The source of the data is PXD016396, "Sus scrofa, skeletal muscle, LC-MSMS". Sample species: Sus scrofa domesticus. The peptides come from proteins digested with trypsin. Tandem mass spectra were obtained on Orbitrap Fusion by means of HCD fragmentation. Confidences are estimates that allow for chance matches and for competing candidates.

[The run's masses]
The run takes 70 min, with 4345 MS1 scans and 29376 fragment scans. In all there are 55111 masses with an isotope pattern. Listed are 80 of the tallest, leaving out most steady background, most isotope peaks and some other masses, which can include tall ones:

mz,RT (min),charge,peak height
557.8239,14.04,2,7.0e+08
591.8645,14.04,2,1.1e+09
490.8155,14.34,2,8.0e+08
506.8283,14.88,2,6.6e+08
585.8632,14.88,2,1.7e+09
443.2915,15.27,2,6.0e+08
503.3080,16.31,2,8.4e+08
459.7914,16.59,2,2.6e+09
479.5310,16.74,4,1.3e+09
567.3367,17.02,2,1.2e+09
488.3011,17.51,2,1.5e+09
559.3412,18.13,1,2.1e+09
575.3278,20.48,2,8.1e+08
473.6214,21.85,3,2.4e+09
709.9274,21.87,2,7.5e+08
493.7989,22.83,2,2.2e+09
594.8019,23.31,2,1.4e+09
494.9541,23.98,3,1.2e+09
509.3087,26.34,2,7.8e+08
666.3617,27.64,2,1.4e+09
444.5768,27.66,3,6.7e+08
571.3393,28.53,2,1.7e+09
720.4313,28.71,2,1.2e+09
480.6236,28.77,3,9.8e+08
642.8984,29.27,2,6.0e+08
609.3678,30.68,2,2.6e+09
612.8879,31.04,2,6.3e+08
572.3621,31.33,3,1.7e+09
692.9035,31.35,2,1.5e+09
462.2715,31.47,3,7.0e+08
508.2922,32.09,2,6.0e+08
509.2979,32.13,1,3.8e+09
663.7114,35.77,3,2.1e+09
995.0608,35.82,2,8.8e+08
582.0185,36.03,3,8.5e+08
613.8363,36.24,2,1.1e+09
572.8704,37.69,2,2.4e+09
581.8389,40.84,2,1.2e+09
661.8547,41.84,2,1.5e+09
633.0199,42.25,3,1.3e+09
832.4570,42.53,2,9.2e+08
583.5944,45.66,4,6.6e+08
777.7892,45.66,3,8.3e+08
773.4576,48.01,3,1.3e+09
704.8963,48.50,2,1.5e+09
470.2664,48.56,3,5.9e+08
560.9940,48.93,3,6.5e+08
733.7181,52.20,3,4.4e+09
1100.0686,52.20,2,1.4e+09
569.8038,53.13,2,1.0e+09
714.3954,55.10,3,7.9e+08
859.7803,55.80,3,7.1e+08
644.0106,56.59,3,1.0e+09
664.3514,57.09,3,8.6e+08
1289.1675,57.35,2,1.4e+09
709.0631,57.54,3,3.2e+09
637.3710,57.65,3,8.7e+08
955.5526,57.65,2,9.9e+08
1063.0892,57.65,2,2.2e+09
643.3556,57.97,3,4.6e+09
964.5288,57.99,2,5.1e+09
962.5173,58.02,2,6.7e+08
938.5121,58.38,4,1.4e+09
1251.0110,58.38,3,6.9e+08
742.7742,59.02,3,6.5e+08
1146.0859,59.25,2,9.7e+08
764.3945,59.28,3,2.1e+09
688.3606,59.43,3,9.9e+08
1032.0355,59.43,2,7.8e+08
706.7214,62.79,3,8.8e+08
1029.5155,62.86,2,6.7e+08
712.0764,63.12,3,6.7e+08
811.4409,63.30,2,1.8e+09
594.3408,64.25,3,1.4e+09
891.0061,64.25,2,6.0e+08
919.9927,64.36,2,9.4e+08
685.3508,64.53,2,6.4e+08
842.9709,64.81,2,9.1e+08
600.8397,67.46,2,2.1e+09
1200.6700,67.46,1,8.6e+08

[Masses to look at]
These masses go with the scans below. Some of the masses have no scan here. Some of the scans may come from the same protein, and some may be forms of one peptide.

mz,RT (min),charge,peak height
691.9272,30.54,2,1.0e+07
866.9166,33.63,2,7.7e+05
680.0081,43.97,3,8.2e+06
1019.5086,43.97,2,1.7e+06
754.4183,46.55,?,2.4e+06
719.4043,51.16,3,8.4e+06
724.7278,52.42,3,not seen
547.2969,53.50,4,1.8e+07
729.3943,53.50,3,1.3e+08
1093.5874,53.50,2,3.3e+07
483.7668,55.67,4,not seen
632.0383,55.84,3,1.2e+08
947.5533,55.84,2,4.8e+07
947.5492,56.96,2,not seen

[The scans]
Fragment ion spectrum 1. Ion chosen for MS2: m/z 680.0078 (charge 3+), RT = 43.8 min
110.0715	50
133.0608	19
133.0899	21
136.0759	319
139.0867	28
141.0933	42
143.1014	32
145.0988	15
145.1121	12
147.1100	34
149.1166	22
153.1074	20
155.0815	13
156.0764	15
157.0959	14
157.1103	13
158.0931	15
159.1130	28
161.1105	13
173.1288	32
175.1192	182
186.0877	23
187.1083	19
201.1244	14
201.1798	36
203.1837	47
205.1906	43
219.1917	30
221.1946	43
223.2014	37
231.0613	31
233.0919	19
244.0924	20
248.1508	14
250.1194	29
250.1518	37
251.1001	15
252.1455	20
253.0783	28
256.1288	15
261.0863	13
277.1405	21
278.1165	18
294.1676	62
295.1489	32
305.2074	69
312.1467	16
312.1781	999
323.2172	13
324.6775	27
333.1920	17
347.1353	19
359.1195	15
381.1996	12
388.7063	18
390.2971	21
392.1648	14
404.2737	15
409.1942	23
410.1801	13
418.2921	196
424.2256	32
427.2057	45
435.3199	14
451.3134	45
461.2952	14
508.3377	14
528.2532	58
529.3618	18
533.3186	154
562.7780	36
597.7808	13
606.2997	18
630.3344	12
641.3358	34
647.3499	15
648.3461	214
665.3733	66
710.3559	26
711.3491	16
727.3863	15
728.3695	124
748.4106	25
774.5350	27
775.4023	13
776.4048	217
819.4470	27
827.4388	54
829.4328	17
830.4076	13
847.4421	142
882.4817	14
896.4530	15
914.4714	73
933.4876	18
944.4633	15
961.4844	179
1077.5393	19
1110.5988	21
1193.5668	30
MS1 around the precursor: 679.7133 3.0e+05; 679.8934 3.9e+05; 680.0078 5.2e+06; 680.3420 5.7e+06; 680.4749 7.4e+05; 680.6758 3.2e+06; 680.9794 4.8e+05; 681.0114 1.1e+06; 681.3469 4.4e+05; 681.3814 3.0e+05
Suggested sequence: (itraq8)-LDDQANYSVSLTN(deam)HR
Confidence: 99%
Competing matches: -
Fragment matches: 312.1781 -> y2 | 136.0759 -> immonium Y | 776.4048 -> b4 | 648.3461 -> b3 | 418.2921 -> b1 | 175.1192 -> y1 | 961.4844 -> b6 | 533.3186 -> b2 | 847.4421 -> b5 | 728.3695 -> y6 | 914.4714 -> y8 | 294.1676 -> y2-H2O | 528.2532 -> y4 | 827.4388 -> y7 | 110.0715 -> immonium H | 427.2057 -> y3 | 641.3358 -> y5 | 295.1489 -> y2-NH3 | 173.1288 -> int SL-CO | 231.0613 -> int DD | 1193.5668 -> b8-H2O | 159.1130 -> int SV-CO | 819.4470 -> a5 | 710.3559 -> y6-H2O | 748.4106 -> a4 | 186.0877 -> int AN | 409.1942 -> y3-H2O | 390.2971 -> a1 | 244.0924 -> int DQ | 1077.5393 -> y9 | 187.1083 -> int SV | 829.4328 -> b5-H2O | 711.3491 -> y6-NH3 | 158.0931 -> y1-NH3 | 359.1195 -> int DDQ | 896.4530 -> y8-H2O | 944.4633 -> b6-NH3 | 201.1244 -> int SL | 157.1103 -> y1-H2O | 410.1801 -> y3-NH3 | 630.3344 -> b3-H2O

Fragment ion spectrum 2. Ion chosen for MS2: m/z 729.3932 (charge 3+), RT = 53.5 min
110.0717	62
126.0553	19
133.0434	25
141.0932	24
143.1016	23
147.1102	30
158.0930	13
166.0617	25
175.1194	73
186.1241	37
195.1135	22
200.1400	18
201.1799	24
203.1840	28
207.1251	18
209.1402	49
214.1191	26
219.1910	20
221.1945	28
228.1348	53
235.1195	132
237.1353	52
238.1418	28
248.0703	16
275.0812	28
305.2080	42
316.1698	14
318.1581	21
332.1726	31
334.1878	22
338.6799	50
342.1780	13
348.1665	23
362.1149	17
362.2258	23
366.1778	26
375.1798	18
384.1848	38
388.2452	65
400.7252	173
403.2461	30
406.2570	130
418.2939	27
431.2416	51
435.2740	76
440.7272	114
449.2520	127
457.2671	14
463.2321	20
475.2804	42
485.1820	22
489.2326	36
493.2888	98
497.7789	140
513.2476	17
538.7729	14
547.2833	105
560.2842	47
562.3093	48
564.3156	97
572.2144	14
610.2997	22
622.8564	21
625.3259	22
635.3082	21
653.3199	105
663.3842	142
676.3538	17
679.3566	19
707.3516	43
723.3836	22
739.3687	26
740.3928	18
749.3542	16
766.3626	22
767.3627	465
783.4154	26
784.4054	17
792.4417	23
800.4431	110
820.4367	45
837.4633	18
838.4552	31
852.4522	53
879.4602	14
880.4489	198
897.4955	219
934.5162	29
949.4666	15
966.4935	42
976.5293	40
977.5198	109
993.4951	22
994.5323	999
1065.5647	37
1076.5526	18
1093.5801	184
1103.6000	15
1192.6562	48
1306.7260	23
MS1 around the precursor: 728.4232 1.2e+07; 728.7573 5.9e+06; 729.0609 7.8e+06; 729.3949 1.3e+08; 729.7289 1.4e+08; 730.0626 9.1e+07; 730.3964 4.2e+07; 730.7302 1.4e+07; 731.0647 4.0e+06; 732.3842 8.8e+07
Suggested sequence: (itraq8)-TSC(cam)NLNVVPPHVEFLR
Confidence: 99%
Competing matches: -
Fragment matches: 994.5323 -> y8 | 767.3627 -> b4 | 897.4955 -> y7 | 880.4489 -> b5 | 1093.5801 -> b7 | 400.7252 -> y6²⁺ | 663.3842 -> y5 | 497.7789 -> y8²⁺ | 235.1195 -> int PH | 406.2570 -> b1 | 449.2520 -> y7²⁺ | 800.4431 -> y6 | 977.5198 -> y8-NH3 | 547.2833 -> y4-NH3 | 653.3199 -> b3 | 493.2888 -> b2 | 564.3156 -> y4 | 435.2740 -> y3 | 175.1194 -> y1 | 110.0717 -> immonium H | 228.1348 -> int NL | 852.4522 -> a5 | 237.1353 -> int HV | 431.2416 -> int VPPH | 209.1402 -> int HV-CO | 560.2842 -> int PPHVE | 707.3516 -> int PPHVEF | 475.2804 -> b2-H2O | 976.5293 -> y8-H2O | 1065.5647 -> a7 | 186.1241 -> int NV-CO | 838.4552 -> y14-H2O²⁺ | 332.1726 -> int PPH | 275.0812 -> int C(cam)N | 739.3687 -> a4 | 214.1191 -> int NV | 366.1778 -> int HVE | 783.4154 -> y6-NH3 | 133.0434 -> immonium C(cam) | 348.1665 -> int HVE-H2O | 1306.7260 -> y11 | 723.3836 -> precursor-H2O³⁺ | 195.1135 -> int PP | 334.1878 -> int PHV | 610.2997 -> int PHVEF | 625.3259 -> a3 | 635.3082 -> b3-H2O | 463.2321 -> int PHVE | 207.1251 -> int PH-CO | 1076.5526 -> b7-NH3 | 200.1400 -> int NL-CO | 513.2476 -> int HVEF | 362.1149 -> int SC(cam)N | 749.3542 -> b4-H2O | 248.0703 -> int SC(cam) | 158.0930 -> y1-NH3 | 342.1780 -> int NLN

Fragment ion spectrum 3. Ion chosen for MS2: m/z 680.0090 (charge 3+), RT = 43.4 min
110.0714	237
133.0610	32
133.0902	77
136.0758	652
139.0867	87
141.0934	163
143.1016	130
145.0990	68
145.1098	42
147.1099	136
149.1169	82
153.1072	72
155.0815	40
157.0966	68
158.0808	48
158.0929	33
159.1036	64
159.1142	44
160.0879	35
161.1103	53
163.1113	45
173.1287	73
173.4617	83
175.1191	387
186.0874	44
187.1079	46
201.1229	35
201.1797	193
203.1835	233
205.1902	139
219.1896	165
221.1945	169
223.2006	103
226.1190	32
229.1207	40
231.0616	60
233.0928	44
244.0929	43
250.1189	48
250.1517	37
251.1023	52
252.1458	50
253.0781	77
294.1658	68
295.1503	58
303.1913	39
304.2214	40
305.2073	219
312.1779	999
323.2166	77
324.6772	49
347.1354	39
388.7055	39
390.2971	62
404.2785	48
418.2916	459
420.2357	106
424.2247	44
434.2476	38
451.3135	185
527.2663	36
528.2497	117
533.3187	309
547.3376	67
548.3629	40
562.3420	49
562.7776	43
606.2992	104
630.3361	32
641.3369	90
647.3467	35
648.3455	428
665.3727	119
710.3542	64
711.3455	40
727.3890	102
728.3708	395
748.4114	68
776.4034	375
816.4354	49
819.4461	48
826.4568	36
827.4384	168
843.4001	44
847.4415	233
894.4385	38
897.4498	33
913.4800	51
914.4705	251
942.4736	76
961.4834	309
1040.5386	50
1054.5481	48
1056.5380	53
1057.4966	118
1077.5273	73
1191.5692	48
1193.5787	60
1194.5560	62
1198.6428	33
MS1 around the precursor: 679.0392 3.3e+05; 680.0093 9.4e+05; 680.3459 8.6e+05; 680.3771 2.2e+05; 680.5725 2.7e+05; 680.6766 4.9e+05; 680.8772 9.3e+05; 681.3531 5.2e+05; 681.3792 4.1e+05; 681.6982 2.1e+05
The same precursor as scan 1 and at about the same time. The peaks in common include scan 1's y1, y2, y4, y5, y6, y7, y8 and y9.
Suggested sequence: (itraq8)-LDDQANYSVSLTN(deam)HR
Confidence: 99%
Competing matches: -
Fragment matches: 312.1779 -> y2 | 136.0758 -> immonium Y | 418.2916 -> b1 | 648.3455 -> b3 | 728.3708 -> y6 | 175.1191 -> y1 | 776.4034 -> b4 | 533.3187 -> b2 | 961.4834 -> b6 | 914.4705 -> y8 | 110.0714 -> immonium H | 847.4415 -> b5 | 827.4384 -> y7 | 528.2497 -> y4 | 641.3369 -> y5 | 173.1287 -> int SL-CO | 1077.5273 -> y9 | 294.1658 -> y2-H2O | 748.4114 -> a4 | 710.3542 -> y6-H2O | 1194.5560 -> b8-NH3 | 390.2971 -> a1 | 231.0616 -> int DD | 1193.5787 -> b8-H2O | 295.1503 -> y2-NH3 | 251.1023 -> int YS | 1191.5692 -> y10 | 819.4461 -> a5 | 187.1079 -> int SV | 233.0928 -> int YS-H2O | 186.0874 -> int AN | 244.0929 -> int DQ | 711.3455 -> y6-NH3 | 201.1229 -> int SL | 158.0929 -> y1-NH3 | 897.4498 -> y8-NH3 | 630.3361 -> b3-H2O

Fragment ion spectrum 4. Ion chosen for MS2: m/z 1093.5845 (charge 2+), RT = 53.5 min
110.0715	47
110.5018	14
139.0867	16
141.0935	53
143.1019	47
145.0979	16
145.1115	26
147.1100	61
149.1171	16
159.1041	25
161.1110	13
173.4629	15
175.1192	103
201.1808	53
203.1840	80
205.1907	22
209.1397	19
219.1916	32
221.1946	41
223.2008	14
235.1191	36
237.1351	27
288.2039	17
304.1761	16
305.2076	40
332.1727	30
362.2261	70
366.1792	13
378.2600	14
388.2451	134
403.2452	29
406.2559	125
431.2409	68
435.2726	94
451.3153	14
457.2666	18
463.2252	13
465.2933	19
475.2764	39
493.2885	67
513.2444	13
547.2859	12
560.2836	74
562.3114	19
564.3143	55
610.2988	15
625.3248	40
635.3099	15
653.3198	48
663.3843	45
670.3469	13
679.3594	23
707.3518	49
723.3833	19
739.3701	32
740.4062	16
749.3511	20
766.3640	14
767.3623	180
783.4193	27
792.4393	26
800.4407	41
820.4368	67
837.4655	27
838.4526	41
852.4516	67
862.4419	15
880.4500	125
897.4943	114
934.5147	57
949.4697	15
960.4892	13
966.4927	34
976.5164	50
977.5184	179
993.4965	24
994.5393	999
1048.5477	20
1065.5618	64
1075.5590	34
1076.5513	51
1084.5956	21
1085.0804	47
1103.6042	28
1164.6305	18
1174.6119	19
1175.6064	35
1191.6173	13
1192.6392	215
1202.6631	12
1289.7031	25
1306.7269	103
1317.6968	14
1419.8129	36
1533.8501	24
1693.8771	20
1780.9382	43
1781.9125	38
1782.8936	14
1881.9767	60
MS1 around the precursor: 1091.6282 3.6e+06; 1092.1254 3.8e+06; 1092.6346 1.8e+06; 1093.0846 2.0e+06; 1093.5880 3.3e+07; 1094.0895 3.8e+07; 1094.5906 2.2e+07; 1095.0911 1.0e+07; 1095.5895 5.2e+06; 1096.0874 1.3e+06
The same neutral mass as scan 2, in a different charge state and at about the same time. Recurring here: that scan's y1, y3, y4, y5, y6, y7, y8 and y11.
Suggested sequence: (itraq8)-TSC(cam)NLNVVPPHVEFLR
Confidence: 99%
Competing matches: -
Fragment matches: 994.5393 -> y8 | 1192.6392 -> b8 | 767.3623 -> b4 | 977.5184 -> y8-NH3 | 406.2559 -> b1 | 880.4500 -> b5 | 897.4943 -> y7 | 175.1192 -> y1 | 1306.7269 -> y11 | 435.2726 -> y3 | 560.2836 -> int PPHVE | 431.2409 -> int VPPH | 852.4516 -> a5 | 493.2885 -> b2 | 1881.9767 -> b14-NH3 | 564.3143 -> y4 | 1076.5513 -> b7-NH3 | 707.3518 -> int PPHVEF | 653.3198 -> b3 | 1085.0804 -> precursor-NH3²⁺ | 110.0715 -> immonium H | 663.3843 -> y5 | 1780.9382 -> y15 | 838.4526 -> y14-H2O²⁺ | 800.4407 -> y6 | 625.3248 -> a3 | 475.2764 -> b2-H2O | 1419.8129 -> y12 | 235.1191 -> int PH | 1175.6064 -> b8-NH3 | 1075.5590 -> b7-H2O | 739.3701 -> a4 | 332.1727 -> int PPH | 783.4193 -> y6-NH3 | 237.1351 -> int HV | 1289.7031 -> b9 | 1533.8501 -> y13 | 1084.5956 -> precursor-H2O²⁺ | 749.3511 -> b4-H2O | 1693.8771 -> y14 | 465.2933 -> a2 | 209.1397 -> int HV-CO | 723.3833 -> int PHVEFL | 1174.6119 -> b8-H2O | 1164.6305 -> a8 | 288.2039 -> y2 | 610.2988 -> int PHVEF | 635.3099 -> b3-H2O | 862.4419 -> b5-H2O | 378.2600 -> a1 | 513.2444 -> int HVEF | 366.1792 -> int HVE | 547.2859 -> y4-NH3

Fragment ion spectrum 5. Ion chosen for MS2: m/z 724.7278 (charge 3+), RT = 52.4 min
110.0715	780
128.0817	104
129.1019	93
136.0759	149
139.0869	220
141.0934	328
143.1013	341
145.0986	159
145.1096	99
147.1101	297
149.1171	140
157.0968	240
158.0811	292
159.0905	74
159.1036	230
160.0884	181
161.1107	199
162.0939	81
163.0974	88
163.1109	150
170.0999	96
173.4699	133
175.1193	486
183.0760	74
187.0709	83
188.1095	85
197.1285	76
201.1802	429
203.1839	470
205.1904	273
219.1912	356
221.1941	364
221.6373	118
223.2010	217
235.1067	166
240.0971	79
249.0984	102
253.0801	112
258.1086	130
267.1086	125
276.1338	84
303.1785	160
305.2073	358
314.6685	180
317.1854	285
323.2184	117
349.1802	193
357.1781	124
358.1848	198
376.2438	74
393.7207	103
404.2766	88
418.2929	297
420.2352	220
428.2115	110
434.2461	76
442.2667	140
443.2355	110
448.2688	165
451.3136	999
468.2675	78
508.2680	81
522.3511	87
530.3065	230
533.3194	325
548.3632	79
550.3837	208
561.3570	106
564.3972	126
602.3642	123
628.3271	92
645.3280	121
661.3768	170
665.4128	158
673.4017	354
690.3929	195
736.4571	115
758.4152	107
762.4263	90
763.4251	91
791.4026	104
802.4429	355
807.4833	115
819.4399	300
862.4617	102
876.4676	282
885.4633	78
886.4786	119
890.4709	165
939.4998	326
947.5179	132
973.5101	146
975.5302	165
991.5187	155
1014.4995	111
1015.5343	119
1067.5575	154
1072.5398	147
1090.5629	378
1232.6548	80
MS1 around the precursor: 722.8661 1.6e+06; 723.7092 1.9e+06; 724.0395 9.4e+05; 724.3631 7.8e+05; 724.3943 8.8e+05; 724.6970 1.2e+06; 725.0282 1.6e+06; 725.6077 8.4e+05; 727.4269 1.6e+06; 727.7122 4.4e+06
Suggested sequence: (itraq8)-LDQTGGVDFQAAN(deam)VK(itraq8)
Confidence: 99%
Competing matches: -
Fragment matches: 451.3136 -> y1 | 1090.5629 -> b8 | 533.3194 -> b2 | 819.4399 -> b5 | 418.2929 -> b1 | 876.4676 -> b6 | 550.3837 -> y2 | 661.3768 -> b3 | 975.5302 -> b7 | 665.4128 -> y3 | 1072.5398 -> b8-H2O | 258.1086 -> int AAN(deam) | 807.4833 -> y5 | 762.4263 -> b4 | 468.2675 -> y6²⁺

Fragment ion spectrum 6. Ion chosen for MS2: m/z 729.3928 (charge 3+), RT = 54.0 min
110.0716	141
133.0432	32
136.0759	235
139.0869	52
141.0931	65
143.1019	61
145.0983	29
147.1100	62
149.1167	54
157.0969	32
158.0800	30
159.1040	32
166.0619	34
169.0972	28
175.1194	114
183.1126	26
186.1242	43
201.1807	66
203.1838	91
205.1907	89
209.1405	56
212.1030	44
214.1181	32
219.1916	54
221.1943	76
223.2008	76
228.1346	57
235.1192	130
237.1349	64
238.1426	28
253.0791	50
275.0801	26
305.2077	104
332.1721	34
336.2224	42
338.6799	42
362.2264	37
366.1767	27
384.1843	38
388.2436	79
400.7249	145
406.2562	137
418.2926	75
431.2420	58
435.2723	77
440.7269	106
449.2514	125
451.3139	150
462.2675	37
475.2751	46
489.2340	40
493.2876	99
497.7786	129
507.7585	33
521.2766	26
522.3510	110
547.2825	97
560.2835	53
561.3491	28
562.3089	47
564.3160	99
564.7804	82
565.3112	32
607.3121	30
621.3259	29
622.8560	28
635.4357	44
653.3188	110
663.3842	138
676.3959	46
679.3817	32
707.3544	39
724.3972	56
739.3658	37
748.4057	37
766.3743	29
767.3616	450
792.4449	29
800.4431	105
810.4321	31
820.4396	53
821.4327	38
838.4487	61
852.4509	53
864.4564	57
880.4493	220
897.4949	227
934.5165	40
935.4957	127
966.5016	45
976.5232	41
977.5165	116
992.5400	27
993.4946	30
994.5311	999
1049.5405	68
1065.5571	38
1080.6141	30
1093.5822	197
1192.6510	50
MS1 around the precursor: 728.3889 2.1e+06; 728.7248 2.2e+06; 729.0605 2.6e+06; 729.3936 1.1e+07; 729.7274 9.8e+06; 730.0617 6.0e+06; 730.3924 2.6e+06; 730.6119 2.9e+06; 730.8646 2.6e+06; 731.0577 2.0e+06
Same precursor as scan 2 and at about the same time. Recurring here: scan 2's y3, y4, y5, y6, y6²⁺, y7, y7²⁺ and y8²⁺.
Suggested sequence: (itraq8)-TSC(cam)NLNVVPPHVEFLR
Confidence: 99%
Competing matches: -
Fragment matches: 767.3616 -> b4 | 897.4949 -> y7 | 880.4493 -> b5 | 400.7249 -> y6²⁺ | 110.0716 -> immonium H | 663.3842 -> y5 | 406.2562 -> b1 | 235.1192 -> int PH | 497.7786 -> y8²⁺ | 449.2514 -> y7²⁺ | 977.5165 -> y8-NH3 | 175.1194 -> y1 | 653.3188 -> b3 | 800.4431 -> y6 | 493.2876 -> b2 | 564.3160 -> y4 | 547.2825 -> y4-NH3 | 435.2723 -> y3 | 237.1349 -> int HV | 838.4487 -> y14-H2O²⁺ | 431.2420 -> int VPPH | 228.1346 -> int NL | 209.1405 -> int HV-CO | 560.2835 -> int PPHVE | 852.4509 -> a5 | 186.1242 -> int NV-CO | 707.3544 -> int PPHVEF | 332.1721 -> int PPH | 133.0432 -> immonium C(cam) | 214.1181 -> int NV | 366.1767 -> int HVE | 275.0801 -> int C(cam)N

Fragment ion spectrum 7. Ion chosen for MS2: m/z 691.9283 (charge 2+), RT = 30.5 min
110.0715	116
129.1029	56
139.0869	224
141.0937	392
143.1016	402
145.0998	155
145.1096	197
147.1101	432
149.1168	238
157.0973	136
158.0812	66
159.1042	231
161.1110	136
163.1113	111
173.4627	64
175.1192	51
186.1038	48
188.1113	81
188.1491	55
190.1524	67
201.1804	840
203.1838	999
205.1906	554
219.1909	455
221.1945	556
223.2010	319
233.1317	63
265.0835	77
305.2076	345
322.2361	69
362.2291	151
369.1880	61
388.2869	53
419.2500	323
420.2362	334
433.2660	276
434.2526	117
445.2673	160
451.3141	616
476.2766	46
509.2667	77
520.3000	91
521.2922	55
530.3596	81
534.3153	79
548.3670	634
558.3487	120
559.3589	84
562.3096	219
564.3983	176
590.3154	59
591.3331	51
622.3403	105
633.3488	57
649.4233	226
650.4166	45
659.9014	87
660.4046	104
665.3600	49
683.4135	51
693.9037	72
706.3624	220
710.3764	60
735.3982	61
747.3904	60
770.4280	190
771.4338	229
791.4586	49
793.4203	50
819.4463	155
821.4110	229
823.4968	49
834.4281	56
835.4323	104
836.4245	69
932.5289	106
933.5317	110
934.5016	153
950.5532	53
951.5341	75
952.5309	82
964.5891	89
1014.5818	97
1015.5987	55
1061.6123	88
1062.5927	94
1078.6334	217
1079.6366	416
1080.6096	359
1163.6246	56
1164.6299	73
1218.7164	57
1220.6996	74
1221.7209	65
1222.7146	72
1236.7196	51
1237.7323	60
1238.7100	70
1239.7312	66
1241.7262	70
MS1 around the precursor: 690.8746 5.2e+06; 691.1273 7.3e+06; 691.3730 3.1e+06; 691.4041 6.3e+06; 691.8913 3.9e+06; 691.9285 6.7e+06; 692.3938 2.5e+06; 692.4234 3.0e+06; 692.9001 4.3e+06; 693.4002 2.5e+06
Suggested sequence: (itraq8)-NGTEILK(itraq8)
Confidence: 90%
Competing matches: -
Fragment matches: 451.3141 -> y1 | 419.2500 -> b1 | 706.3624 -> b4 | 564.3983 -> y2 | 819.4463 -> b5 | 933.5317 -> b6 13C | 932.5289 -> b6 | 964.5891 -> y6 | 683.4135 -> precursor-NH3²⁺ | 476.2766 -> b2

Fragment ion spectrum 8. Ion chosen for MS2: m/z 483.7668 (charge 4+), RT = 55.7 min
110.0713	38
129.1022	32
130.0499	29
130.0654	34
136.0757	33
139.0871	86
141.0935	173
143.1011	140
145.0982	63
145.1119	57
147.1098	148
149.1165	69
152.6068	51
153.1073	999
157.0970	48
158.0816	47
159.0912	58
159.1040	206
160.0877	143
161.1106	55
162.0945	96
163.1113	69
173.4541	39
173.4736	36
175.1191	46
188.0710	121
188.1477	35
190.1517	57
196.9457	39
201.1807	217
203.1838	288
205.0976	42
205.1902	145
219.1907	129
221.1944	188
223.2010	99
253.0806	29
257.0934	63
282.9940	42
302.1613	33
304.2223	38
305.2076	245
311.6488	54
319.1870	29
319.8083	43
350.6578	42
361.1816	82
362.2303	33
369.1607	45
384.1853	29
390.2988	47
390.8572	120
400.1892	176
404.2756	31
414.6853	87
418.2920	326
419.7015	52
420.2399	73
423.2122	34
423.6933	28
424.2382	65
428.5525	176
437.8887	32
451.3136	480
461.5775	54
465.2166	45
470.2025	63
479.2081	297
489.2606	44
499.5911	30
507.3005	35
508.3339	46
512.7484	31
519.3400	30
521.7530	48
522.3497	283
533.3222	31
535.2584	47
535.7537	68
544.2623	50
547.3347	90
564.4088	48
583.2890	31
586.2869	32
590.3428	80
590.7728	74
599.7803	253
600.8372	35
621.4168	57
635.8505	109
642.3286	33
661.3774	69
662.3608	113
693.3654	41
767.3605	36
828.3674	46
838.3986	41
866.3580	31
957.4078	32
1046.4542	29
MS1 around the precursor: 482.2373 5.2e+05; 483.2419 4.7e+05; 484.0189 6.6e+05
Suggested sequence: unidentified

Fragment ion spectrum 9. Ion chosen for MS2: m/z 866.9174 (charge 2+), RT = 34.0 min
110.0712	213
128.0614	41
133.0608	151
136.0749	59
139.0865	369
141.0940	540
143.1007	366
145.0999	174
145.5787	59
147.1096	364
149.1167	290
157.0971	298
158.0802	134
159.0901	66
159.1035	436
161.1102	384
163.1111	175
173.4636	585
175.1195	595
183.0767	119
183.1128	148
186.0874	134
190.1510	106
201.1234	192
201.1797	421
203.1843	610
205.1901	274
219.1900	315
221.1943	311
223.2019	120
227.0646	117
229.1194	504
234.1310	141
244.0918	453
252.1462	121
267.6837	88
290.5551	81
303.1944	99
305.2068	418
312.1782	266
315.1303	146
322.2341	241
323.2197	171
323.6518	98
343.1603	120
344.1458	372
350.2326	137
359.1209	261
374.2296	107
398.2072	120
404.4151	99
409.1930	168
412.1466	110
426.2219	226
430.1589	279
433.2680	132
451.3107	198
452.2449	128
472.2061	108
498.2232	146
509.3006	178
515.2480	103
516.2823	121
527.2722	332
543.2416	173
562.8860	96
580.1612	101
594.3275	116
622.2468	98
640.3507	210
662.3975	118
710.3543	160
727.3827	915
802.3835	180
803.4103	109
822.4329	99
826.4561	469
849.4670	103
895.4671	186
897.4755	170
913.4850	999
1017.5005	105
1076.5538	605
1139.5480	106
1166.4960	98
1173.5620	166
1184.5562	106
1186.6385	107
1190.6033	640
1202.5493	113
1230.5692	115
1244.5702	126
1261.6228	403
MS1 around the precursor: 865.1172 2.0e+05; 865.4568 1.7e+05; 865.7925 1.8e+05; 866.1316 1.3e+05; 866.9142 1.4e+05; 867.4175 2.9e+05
Suggested sequence: LDDQANYSVSLTNHR
Confidence: 99%
Competing matches: -
Fragment matches: 913.4850 -> y8 | 727.3827 -> y6 | 1190.6033 -> y10 | 1076.5538 -> y9 | 175.1195 -> y1 | 229.1194 -> b2 | 826.4561 -> y7 | 1261.6228 -> y11 | 344.1458 -> b3 | 527.2722 -> y4 | 430.1589 -> int DDQA | 312.1782 -> y2 | 359.1209 -> int DDQ | 426.2219 -> y3 | 110.0712 -> immonium H | 640.3507 -> y5 | 201.1234 -> a2 | 895.4671 -> y8-H2O | 543.2416 -> b5 | 409.1930 -> y3-NH3 | 1173.5620 -> y10-NH3 | 710.3543 -> y6-NH3 | 315.1303 -> int DQA | 472.2061 -> b4 | 515.2480 -> a5 | 136.0749 -> immonium Y

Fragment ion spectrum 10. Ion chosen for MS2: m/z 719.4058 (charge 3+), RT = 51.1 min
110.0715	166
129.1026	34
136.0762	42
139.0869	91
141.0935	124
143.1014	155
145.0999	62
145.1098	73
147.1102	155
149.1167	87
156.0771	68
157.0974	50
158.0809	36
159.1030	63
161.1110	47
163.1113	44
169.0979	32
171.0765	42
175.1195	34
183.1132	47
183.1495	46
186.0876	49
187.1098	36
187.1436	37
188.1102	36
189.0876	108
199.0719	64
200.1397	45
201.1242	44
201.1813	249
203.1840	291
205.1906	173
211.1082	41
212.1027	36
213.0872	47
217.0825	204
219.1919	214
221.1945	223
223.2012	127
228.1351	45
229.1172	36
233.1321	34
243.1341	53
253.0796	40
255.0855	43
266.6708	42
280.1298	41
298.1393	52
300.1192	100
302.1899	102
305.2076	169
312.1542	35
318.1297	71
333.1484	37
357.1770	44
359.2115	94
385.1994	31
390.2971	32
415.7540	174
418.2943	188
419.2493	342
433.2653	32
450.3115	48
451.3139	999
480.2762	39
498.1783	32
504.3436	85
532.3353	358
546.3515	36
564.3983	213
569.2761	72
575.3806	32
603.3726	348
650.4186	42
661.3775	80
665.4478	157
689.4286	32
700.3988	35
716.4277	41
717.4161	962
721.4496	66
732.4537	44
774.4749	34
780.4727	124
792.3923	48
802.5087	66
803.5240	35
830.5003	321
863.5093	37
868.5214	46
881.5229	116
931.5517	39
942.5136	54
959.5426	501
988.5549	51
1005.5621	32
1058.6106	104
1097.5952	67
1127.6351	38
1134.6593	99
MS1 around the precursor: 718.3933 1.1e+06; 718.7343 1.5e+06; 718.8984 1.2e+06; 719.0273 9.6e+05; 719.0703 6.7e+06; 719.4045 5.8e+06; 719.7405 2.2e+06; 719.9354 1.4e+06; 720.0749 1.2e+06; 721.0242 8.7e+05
Suggested sequence: (itraq8)-NLANIEVSETDTIK(itraq8) at M+1
Confidence: 99%
Competing matches: -
Fragment matches: 451.3139 -> y1 | 717.4161 -> b4 | 959.5426 -> b6 | 532.3353 -> b2 | 603.3726 -> b3 | 419.2493 -> b1 | 830.5003 -> b5 | 564.3983 -> y2 | 217.0825 -> int SE | 665.4478 -> y3 | 780.4727 -> y4 | 881.5229 -> y5 | 189.0876 -> int SE-CO | 1058.6106 -> b7 | 300.1192 -> int SET-H2O | 504.3436 -> a2 | 318.1297 -> int SET | 1097.5952 -> y7 | 802.5087 -> a5 | 199.0719 -> int SE-H2O | 942.5136 -> b6-NH3 | 243.1341 -> int IE | 186.0876 -> int AN | 228.1351 -> int NI | 200.1397 -> int NI-CO | 201.1242 -> int EV-CO | 357.1770 -> int NIE | 211.1082 -> int EV-H2O | 931.5517 -> a6 | 1127.6351 -> b8-H2O | 863.5093 -> y5-H2O | 229.1172 -> int EV | 575.3806 -> a3

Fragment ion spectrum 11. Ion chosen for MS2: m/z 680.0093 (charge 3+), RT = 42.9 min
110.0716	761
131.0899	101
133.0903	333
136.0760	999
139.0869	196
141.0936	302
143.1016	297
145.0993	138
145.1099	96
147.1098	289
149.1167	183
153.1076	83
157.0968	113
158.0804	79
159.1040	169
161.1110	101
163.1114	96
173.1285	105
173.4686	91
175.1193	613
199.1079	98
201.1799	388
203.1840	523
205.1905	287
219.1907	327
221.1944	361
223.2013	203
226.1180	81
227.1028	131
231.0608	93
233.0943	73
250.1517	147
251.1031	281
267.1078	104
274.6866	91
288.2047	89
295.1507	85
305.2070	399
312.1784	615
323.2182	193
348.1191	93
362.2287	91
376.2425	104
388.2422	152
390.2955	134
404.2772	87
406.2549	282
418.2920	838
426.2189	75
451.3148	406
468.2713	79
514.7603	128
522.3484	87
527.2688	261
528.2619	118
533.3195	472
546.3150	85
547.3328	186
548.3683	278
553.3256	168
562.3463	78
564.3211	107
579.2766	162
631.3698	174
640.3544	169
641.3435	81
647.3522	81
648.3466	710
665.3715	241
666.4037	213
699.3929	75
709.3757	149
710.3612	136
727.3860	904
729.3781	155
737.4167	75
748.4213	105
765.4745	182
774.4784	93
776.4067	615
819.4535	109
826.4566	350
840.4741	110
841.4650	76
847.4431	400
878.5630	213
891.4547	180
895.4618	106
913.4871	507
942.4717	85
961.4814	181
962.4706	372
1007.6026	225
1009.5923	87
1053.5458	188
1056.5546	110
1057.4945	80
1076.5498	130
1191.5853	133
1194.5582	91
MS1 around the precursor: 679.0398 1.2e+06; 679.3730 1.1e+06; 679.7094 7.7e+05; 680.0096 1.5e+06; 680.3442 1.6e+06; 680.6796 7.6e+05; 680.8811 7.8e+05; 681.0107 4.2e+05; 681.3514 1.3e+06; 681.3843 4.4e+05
The same precursor as scan 3 and at about the same time. A modification may sit on another residue here, which would move the fragments between the two sites. Shared peaks include scan 3's b1, b2, b3, b4, b5, y1, y2 and y10.
Suggested sequence: (itraq8)-LDDQAN(deam)YSVSLTNHR
Confidence: 95%
Competing matches: -
Fragment matches: 136.0760 -> immonium Y | 727.3860 -> y6 | 418.2920 -> b1 | 110.0716 -> immonium H | 648.3466 -> b3 | 312.1784 -> y2 | 776.4067 -> b4 | 175.1193 -> y1 | 913.4871 -> y8 | 533.3195 -> b2 | 847.4431 -> b5 | 962.4706 -> b6 | 826.4566 -> y7 | 251.1031 -> int YS | 527.2688 -> y4 | 640.3544 -> y5 | 709.3757 -> y6-H2O | 710.3612 -> y6-NH3 | 390.2955 -> a1 | 1191.5853 -> y10 | 1076.5498 -> y9 | 819.4535 -> a5 | 895.4618 -> y8-H2O | 231.0608 -> int DD | 1194.5582 -> b8-H2O | 295.1507 -> y2-NH3 | 426.2189 -> y3 | 233.0943 -> int YS-H2O

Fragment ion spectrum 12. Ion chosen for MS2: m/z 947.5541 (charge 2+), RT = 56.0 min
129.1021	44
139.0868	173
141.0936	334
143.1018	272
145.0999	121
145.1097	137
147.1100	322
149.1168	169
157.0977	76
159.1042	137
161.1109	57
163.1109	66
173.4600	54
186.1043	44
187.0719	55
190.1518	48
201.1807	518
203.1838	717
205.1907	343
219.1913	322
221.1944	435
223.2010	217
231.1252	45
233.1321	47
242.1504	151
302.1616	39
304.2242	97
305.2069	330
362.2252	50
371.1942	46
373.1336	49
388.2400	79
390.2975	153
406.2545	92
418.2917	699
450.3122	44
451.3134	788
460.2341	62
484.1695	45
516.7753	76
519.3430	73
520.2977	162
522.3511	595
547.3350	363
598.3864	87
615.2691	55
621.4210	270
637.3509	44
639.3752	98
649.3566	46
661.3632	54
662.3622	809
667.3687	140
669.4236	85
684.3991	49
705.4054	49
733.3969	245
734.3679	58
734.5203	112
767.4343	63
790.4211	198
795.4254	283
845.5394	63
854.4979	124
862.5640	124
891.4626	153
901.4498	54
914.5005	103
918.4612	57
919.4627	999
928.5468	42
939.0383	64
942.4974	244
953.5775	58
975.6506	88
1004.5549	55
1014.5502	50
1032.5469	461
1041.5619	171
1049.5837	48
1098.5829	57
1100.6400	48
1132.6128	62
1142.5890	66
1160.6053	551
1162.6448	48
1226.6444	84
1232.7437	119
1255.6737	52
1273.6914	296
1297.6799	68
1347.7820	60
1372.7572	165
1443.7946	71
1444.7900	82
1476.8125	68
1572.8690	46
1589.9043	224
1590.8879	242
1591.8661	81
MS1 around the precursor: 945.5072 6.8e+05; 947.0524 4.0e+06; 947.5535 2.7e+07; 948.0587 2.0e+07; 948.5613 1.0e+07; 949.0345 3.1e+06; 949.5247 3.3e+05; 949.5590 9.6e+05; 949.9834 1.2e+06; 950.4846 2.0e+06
Suggested sequence: (itraq8)-LEDAGEIQLVAK(itraq8)
Confidence: 99%
Competing matches: -
Fragment matches: 919.4627 -> b6 | 662.3622 -> b3 | 451.3134 -> y1 | 418.2917 -> b1 | 522.3511 -> y2 | 1160.6053 -> b8 | 1032.5469 -> b7 | 547.3350 -> b2 | 1273.6914 -> b9 | 621.4210 -> y3 | 733.3969 -> b4 | 790.4211 -> b5 | 1372.7572 -> b10 | 390.2975 -> a1 | 891.4626 -> a6 | 242.1504 -> int IQ | 862.5640 -> y5 | 1232.7437 -> y9 | 975.6506 -> y6 | 1444.7900 -> b11 13C | 519.3430 -> a2 | 1443.7946 -> b11 | 1476.8125 -> y11 | 1142.5890 -> b8-H2O | 939.0383 -> precursor-NH3²⁺ | 845.5394 -> y5-NH3 | 1132.6128 -> a8 | 1347.7820 -> y10 | 1004.5549 -> a7 | 187.0719 -> int DA | 901.4498 -> b6-H2O | 1255.6737 -> b9-H2O | 373.1336 -> int EDAG | 705.4054 -> a4
Apparently also in the isolation window: (itraq8)-TNFQFVGQAFK(itraq8) (2+), giving 520.2977 -> b2 | 598.3864 -> y2 | 667.3687 -> b3 | 669.4236 -> y3 | 795.4254 -> b4 | 854.4979 -> y5 | 942.4974 -> b5 | 1041.5619 -> b6 | 1098.5829 -> b7 | 1100.6400 -> y7 | 1226.6444 -> b8 | 1297.6799 -> b9

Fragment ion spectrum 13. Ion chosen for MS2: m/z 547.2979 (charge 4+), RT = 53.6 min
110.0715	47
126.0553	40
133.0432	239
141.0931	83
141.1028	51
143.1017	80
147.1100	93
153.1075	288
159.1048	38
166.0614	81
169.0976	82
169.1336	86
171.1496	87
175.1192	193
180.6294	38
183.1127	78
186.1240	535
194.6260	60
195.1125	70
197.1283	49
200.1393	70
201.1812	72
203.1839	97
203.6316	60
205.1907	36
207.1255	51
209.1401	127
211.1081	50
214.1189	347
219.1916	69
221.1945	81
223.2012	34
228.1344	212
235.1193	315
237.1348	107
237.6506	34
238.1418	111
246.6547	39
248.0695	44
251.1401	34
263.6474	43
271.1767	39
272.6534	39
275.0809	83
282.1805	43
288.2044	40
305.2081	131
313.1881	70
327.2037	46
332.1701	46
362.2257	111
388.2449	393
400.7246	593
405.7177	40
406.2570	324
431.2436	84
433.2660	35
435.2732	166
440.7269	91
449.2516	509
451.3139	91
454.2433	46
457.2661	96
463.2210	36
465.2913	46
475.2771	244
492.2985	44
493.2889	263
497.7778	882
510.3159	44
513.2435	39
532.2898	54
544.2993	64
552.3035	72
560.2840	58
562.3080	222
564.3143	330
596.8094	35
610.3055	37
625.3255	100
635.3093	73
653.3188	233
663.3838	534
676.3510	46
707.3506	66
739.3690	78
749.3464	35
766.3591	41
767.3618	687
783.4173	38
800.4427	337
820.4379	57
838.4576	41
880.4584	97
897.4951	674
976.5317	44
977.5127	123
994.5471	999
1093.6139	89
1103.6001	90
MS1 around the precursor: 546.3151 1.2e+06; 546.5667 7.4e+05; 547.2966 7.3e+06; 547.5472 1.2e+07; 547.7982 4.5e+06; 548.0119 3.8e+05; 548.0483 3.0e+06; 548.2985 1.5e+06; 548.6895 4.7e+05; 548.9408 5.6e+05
The same neutral mass as scan 2, at another charge and at about the same time. Recurring here: that scan's y4, y5, y6, y6²⁺, y7, y7²⁺, y8 and y8²⁺.
Suggested sequence: (itraq8)-TSC(cam)NLNVVPPHVEFLR
Confidence: 99%
Competing matches: -
Fragment matches: 994.5471 -> y8 | 497.7778 -> y8²⁺ | 767.3618 -> b4 | 897.4951 -> y7 | 400.7246 -> y6²⁺ | 186.1240 -> int NV-CO | 663.3838 -> y5 | 449.2516 -> y7²⁺ | 214.1189 -> int NV | 800.4427 -> y6 | 564.3143 -> y4 | 406.2570 -> b1 | 235.1193 -> int PH | 493.2889 -> b2 | 475.2771 -> b2-H2O | 133.0432 -> immonium C(cam) | 653.3188 -> b3 | 228.1344 -> int NL | 175.1192 -> y1 | 435.2732 -> y3 | 209.1401 -> int HV-CO | 977.5127 -> y8-NH3 | 237.1348 -> int HV | 625.3255 -> a3 | 880.4584 -> b5 | 1093.6139 -> y9 | 169.1336 -> int VP-CO | 431.2436 -> int VPPH | 275.0809 -> int C(cam)N | 739.3690 -> a4 | 635.3093 -> b3-H2O | 200.1393 -> int NL-CO | 313.1881 -> int NVV | 195.1125 -> int PP | 707.3506 -> int PPHVEF | 560.2840 -> int PPHVE | 207.1255 -> int PH-CO | 197.1283 -> int VP | 110.0715 -> immonium H | 327.2037 -> int LNV | 332.1701 -> int PPH | 976.5317 -> y8-H2O | 248.0695 -> int SC(cam) | 288.2044 -> y2 | 271.1767 -> y2-NH3 | 513.2435 -> int HVEF | 783.4173 -> y6-NH3

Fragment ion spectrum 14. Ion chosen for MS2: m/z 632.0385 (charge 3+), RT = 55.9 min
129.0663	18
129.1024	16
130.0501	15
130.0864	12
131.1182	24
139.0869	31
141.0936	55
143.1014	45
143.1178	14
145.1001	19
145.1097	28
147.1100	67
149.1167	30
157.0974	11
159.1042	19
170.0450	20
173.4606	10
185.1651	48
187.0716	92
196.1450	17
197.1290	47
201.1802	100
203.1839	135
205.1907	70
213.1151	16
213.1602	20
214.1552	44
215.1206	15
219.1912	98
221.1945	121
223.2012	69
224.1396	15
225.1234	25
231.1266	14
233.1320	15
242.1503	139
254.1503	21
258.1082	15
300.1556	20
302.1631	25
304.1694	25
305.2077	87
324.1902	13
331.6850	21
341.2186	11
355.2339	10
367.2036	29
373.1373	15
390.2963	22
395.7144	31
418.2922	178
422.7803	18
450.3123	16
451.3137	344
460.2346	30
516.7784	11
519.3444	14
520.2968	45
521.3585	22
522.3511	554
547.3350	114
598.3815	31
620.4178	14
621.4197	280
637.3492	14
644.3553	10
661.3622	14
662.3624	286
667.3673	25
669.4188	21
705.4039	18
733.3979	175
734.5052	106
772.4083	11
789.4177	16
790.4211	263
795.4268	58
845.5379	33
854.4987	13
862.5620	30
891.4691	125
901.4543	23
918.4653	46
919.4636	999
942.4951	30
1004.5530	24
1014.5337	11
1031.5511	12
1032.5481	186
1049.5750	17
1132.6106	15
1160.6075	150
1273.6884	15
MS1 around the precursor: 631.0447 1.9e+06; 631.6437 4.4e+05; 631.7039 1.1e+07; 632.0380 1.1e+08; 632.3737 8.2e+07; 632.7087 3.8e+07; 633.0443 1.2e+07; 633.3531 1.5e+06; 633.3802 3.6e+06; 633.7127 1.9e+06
The same neutral mass as scan 12, at another charge and at about the same time. Recurring here: scan 12's b6, b7, b8, b9, y1, y2, y3 and y5.
Suggested sequence: (itraq8)-LEDAGEIQLVAK(itraq8)
Confidence: 99%
Competing matches: -
Fragment matches: 919.4636 -> b6 | 522.3511 -> y2 | 451.3137 -> y1 | 662.3624 -> b3 | 621.4197 -> y3 | 790.4211 -> b5 | 1032.5481 -> b7 | 418.2922 -> b1 | 733.3979 -> b4 | 1160.6075 -> b8 | 242.1503 -> int IQ | 891.4691 -> a6 | 547.3350 -> b2 | 734.5052 -> y4 | 187.0716 -> int DA | 185.1651 -> int LV-CO | 214.1552 -> int IQ-CO | 845.5379 -> y5-NH3 | 862.5620 -> y5 | 1004.5530 -> a7 | 901.4543 -> b6-H2O | 390.2963 -> a1 | 300.1556 -> int GEI | 213.1602 -> int LV | 129.0663 -> int AG | 705.4039 -> a4 | 258.1082 -> int AGE | 1273.6884 -> b9 | 1132.6106 -> a8 | 519.3444 -> a2 | 772.4083 -> b5-H2O | 1014.5337 -> b7-H2O | 341.2186 -> int QLV | 355.2339 -> int IQL | 644.3553 -> b3-H2O
Apparently also in the isolation window: (itraq8)-TNFQFVGQAFK(itraq8) (3+), giving 520.2968 -> b2 | 598.3815 -> y2 | 667.3673 -> b3 | 669.4188 -> y3 | 795.4268 -> b4 | 854.4987 -> y5 | 942.4951 -> b5

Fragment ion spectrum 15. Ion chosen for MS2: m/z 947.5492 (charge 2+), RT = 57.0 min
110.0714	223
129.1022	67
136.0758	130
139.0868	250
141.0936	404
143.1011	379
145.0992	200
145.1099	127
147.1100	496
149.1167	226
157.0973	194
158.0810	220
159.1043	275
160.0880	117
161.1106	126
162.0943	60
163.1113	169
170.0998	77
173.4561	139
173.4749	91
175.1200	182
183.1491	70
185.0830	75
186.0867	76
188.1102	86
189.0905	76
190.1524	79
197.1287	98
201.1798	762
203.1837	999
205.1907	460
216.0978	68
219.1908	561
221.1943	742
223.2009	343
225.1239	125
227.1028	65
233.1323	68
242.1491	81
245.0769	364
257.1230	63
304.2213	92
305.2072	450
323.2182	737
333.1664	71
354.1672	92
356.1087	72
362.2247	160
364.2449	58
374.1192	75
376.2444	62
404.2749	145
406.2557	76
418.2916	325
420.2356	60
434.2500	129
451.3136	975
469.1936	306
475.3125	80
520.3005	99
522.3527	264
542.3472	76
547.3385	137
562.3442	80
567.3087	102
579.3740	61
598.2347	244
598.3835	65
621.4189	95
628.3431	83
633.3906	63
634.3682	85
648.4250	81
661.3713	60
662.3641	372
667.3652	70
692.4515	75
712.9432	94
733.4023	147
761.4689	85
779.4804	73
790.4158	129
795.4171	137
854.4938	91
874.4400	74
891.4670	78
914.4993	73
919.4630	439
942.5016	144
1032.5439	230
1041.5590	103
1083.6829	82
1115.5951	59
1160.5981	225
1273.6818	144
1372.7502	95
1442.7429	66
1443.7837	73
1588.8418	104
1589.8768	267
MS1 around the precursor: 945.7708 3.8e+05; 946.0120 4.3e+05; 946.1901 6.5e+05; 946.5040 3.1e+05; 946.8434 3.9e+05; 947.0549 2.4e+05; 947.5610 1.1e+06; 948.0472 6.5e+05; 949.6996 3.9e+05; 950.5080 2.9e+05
The same precursor as scan 12. The peaks in common include that scan's b7, b8, b9, b10, b11, y1, y2 and y3.
Suggested sequence: (itraq8)-LEDAGEIQLVAK(itraq8)
Confidence: 99%
Competing matches: -
Fragment matches: 451.3136 -> y1 | 919.4630 -> b6 | 662.3641 -> b3 | 418.2916 -> b1 | 522.3527 -> y2 | 1032.5439 -> b7 | 1160.5981 -> b8 | 733.4023 -> b4 | 1273.6818 -> b9 | 547.3385 -> b2 | 790.4158 -> b5 | 621.4189 -> y3 | 1372.7502 -> b10 | 634.3682 -> a3 | 891.4670 -> a6 | 1443.7837 -> b11

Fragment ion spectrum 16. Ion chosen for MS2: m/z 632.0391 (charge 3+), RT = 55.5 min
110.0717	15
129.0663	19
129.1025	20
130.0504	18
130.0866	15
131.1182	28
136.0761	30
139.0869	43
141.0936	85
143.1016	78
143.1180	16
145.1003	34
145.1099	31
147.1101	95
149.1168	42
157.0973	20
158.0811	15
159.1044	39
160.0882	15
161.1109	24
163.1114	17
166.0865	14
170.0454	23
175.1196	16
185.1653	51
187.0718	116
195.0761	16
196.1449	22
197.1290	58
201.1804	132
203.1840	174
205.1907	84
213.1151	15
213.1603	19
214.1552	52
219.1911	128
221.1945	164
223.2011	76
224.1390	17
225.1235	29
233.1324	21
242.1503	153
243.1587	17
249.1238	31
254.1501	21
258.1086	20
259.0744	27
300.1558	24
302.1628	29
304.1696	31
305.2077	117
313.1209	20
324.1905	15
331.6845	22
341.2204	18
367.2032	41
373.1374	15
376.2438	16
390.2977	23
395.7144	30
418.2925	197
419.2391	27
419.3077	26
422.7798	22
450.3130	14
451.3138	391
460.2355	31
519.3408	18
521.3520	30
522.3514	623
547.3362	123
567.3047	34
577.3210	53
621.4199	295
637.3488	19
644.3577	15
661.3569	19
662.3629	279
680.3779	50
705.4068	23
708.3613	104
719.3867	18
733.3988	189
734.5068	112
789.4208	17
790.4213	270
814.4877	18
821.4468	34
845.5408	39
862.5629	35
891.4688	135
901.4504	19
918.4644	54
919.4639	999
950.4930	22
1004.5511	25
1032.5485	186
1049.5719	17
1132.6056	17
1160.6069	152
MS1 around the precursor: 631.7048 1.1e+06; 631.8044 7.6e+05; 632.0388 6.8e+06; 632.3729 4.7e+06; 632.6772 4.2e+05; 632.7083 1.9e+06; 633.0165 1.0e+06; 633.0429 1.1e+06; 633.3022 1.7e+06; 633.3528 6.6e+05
Same precursor as scan 14 and at about the same time. The peaks in common include scan 14's b6, b7, b8, y1, y2, y3, y4 and y5.
Suggested sequence: (itraq8)-LEDAGEIQLVAK(itraq8)
Confidence: 99%
Competing matches: -
Fragment matches: 919.4639 -> b6 | 522.3514 -> y2 | 451.3138 -> y1 | 621.4199 -> y3 | 662.3629 -> b3 | 790.4213 -> b5 | 418.2925 -> b1 | 733.3988 -> b4 | 1032.5485 -> b7 | 242.1503 -> int IQ | 1160.6069 -> b8 | 891.4688 -> a6 | 547.3362 -> b2 | 187.0718 -> int DA | 734.5068 -> y4 | 214.1552 -> int IQ-CO | 185.1653 -> int LV-CO | 845.5408 -> y5-NH3 | 862.5629 -> y5 | 1004.5511 -> a7 | 300.1558 -> int GEI | 390.2977 -> a1 | 705.4068 -> a4 | 258.1086 -> int AGE | 213.1603 -> int LV | 129.0663 -> int AG | 901.4504 -> b6-H2O | 519.3408 -> a2 | 1132.6056 -> a8 | 644.3577 -> b3-H2O

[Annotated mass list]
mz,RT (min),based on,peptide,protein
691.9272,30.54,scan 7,(itraq8)-NGTEILK(itraq8),Titin (A0A480SN35)
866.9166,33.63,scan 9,LDDQANYSVSLTNHR,Titin (A0A480SN35)
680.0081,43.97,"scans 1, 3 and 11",(itraq8)-LDDQANYSVSLTN(deam)HR,Titin (A0A480SN35)
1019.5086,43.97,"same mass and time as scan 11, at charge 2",(itraq8)-LDDQAN(deam)YSVSLTNHR,Titin (A0A480SN35)
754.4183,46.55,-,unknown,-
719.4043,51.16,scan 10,(itraq8)-NLANIEVSETDTIK(itraq8) at M+1,Titin (A0A480SN35)
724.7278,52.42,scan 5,(itraq8)-LDQTGGVDFQAAN(deam)VK(itraq8),Titin (A0A480SN35)
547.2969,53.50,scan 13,(itraq8)-TSC(cam)NLNVVPPHVEFLR,Titin (A0A480SN35)
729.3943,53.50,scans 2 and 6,(itraq8)-TSC(cam)NLNVVPPHVEFLR,Titin (A0A480SN35)
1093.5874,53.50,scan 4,(itraq8)-TSC(cam)NLNVVPPHVEFLR,Titin (A0A480SN35)
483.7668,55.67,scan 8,unknown,-
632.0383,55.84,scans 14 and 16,(itraq8)-LEDAGEIQLVAK(itraq8),Titin (A0A480SN35)
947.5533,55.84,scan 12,(itraq8)-LEDAGEIQLVAK(itraq8),Titin (A0A480SN35)
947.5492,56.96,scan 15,(itraq8)-LEDAGEIQLVAK(itraq8),Titin (A0A480SN35)

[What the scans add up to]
- Scans 1, 2, 3, 4, 5, 6, 7, 9, 10, 11, 12, 13, 14, 15 and 16: 6 peptides of Titin (A0A480SN35). These scans cover residues 6945-6959, 7034-7045, 7095-7101, 7138-7153, 7243-7256 and 7478-7492 of its 28113 residues.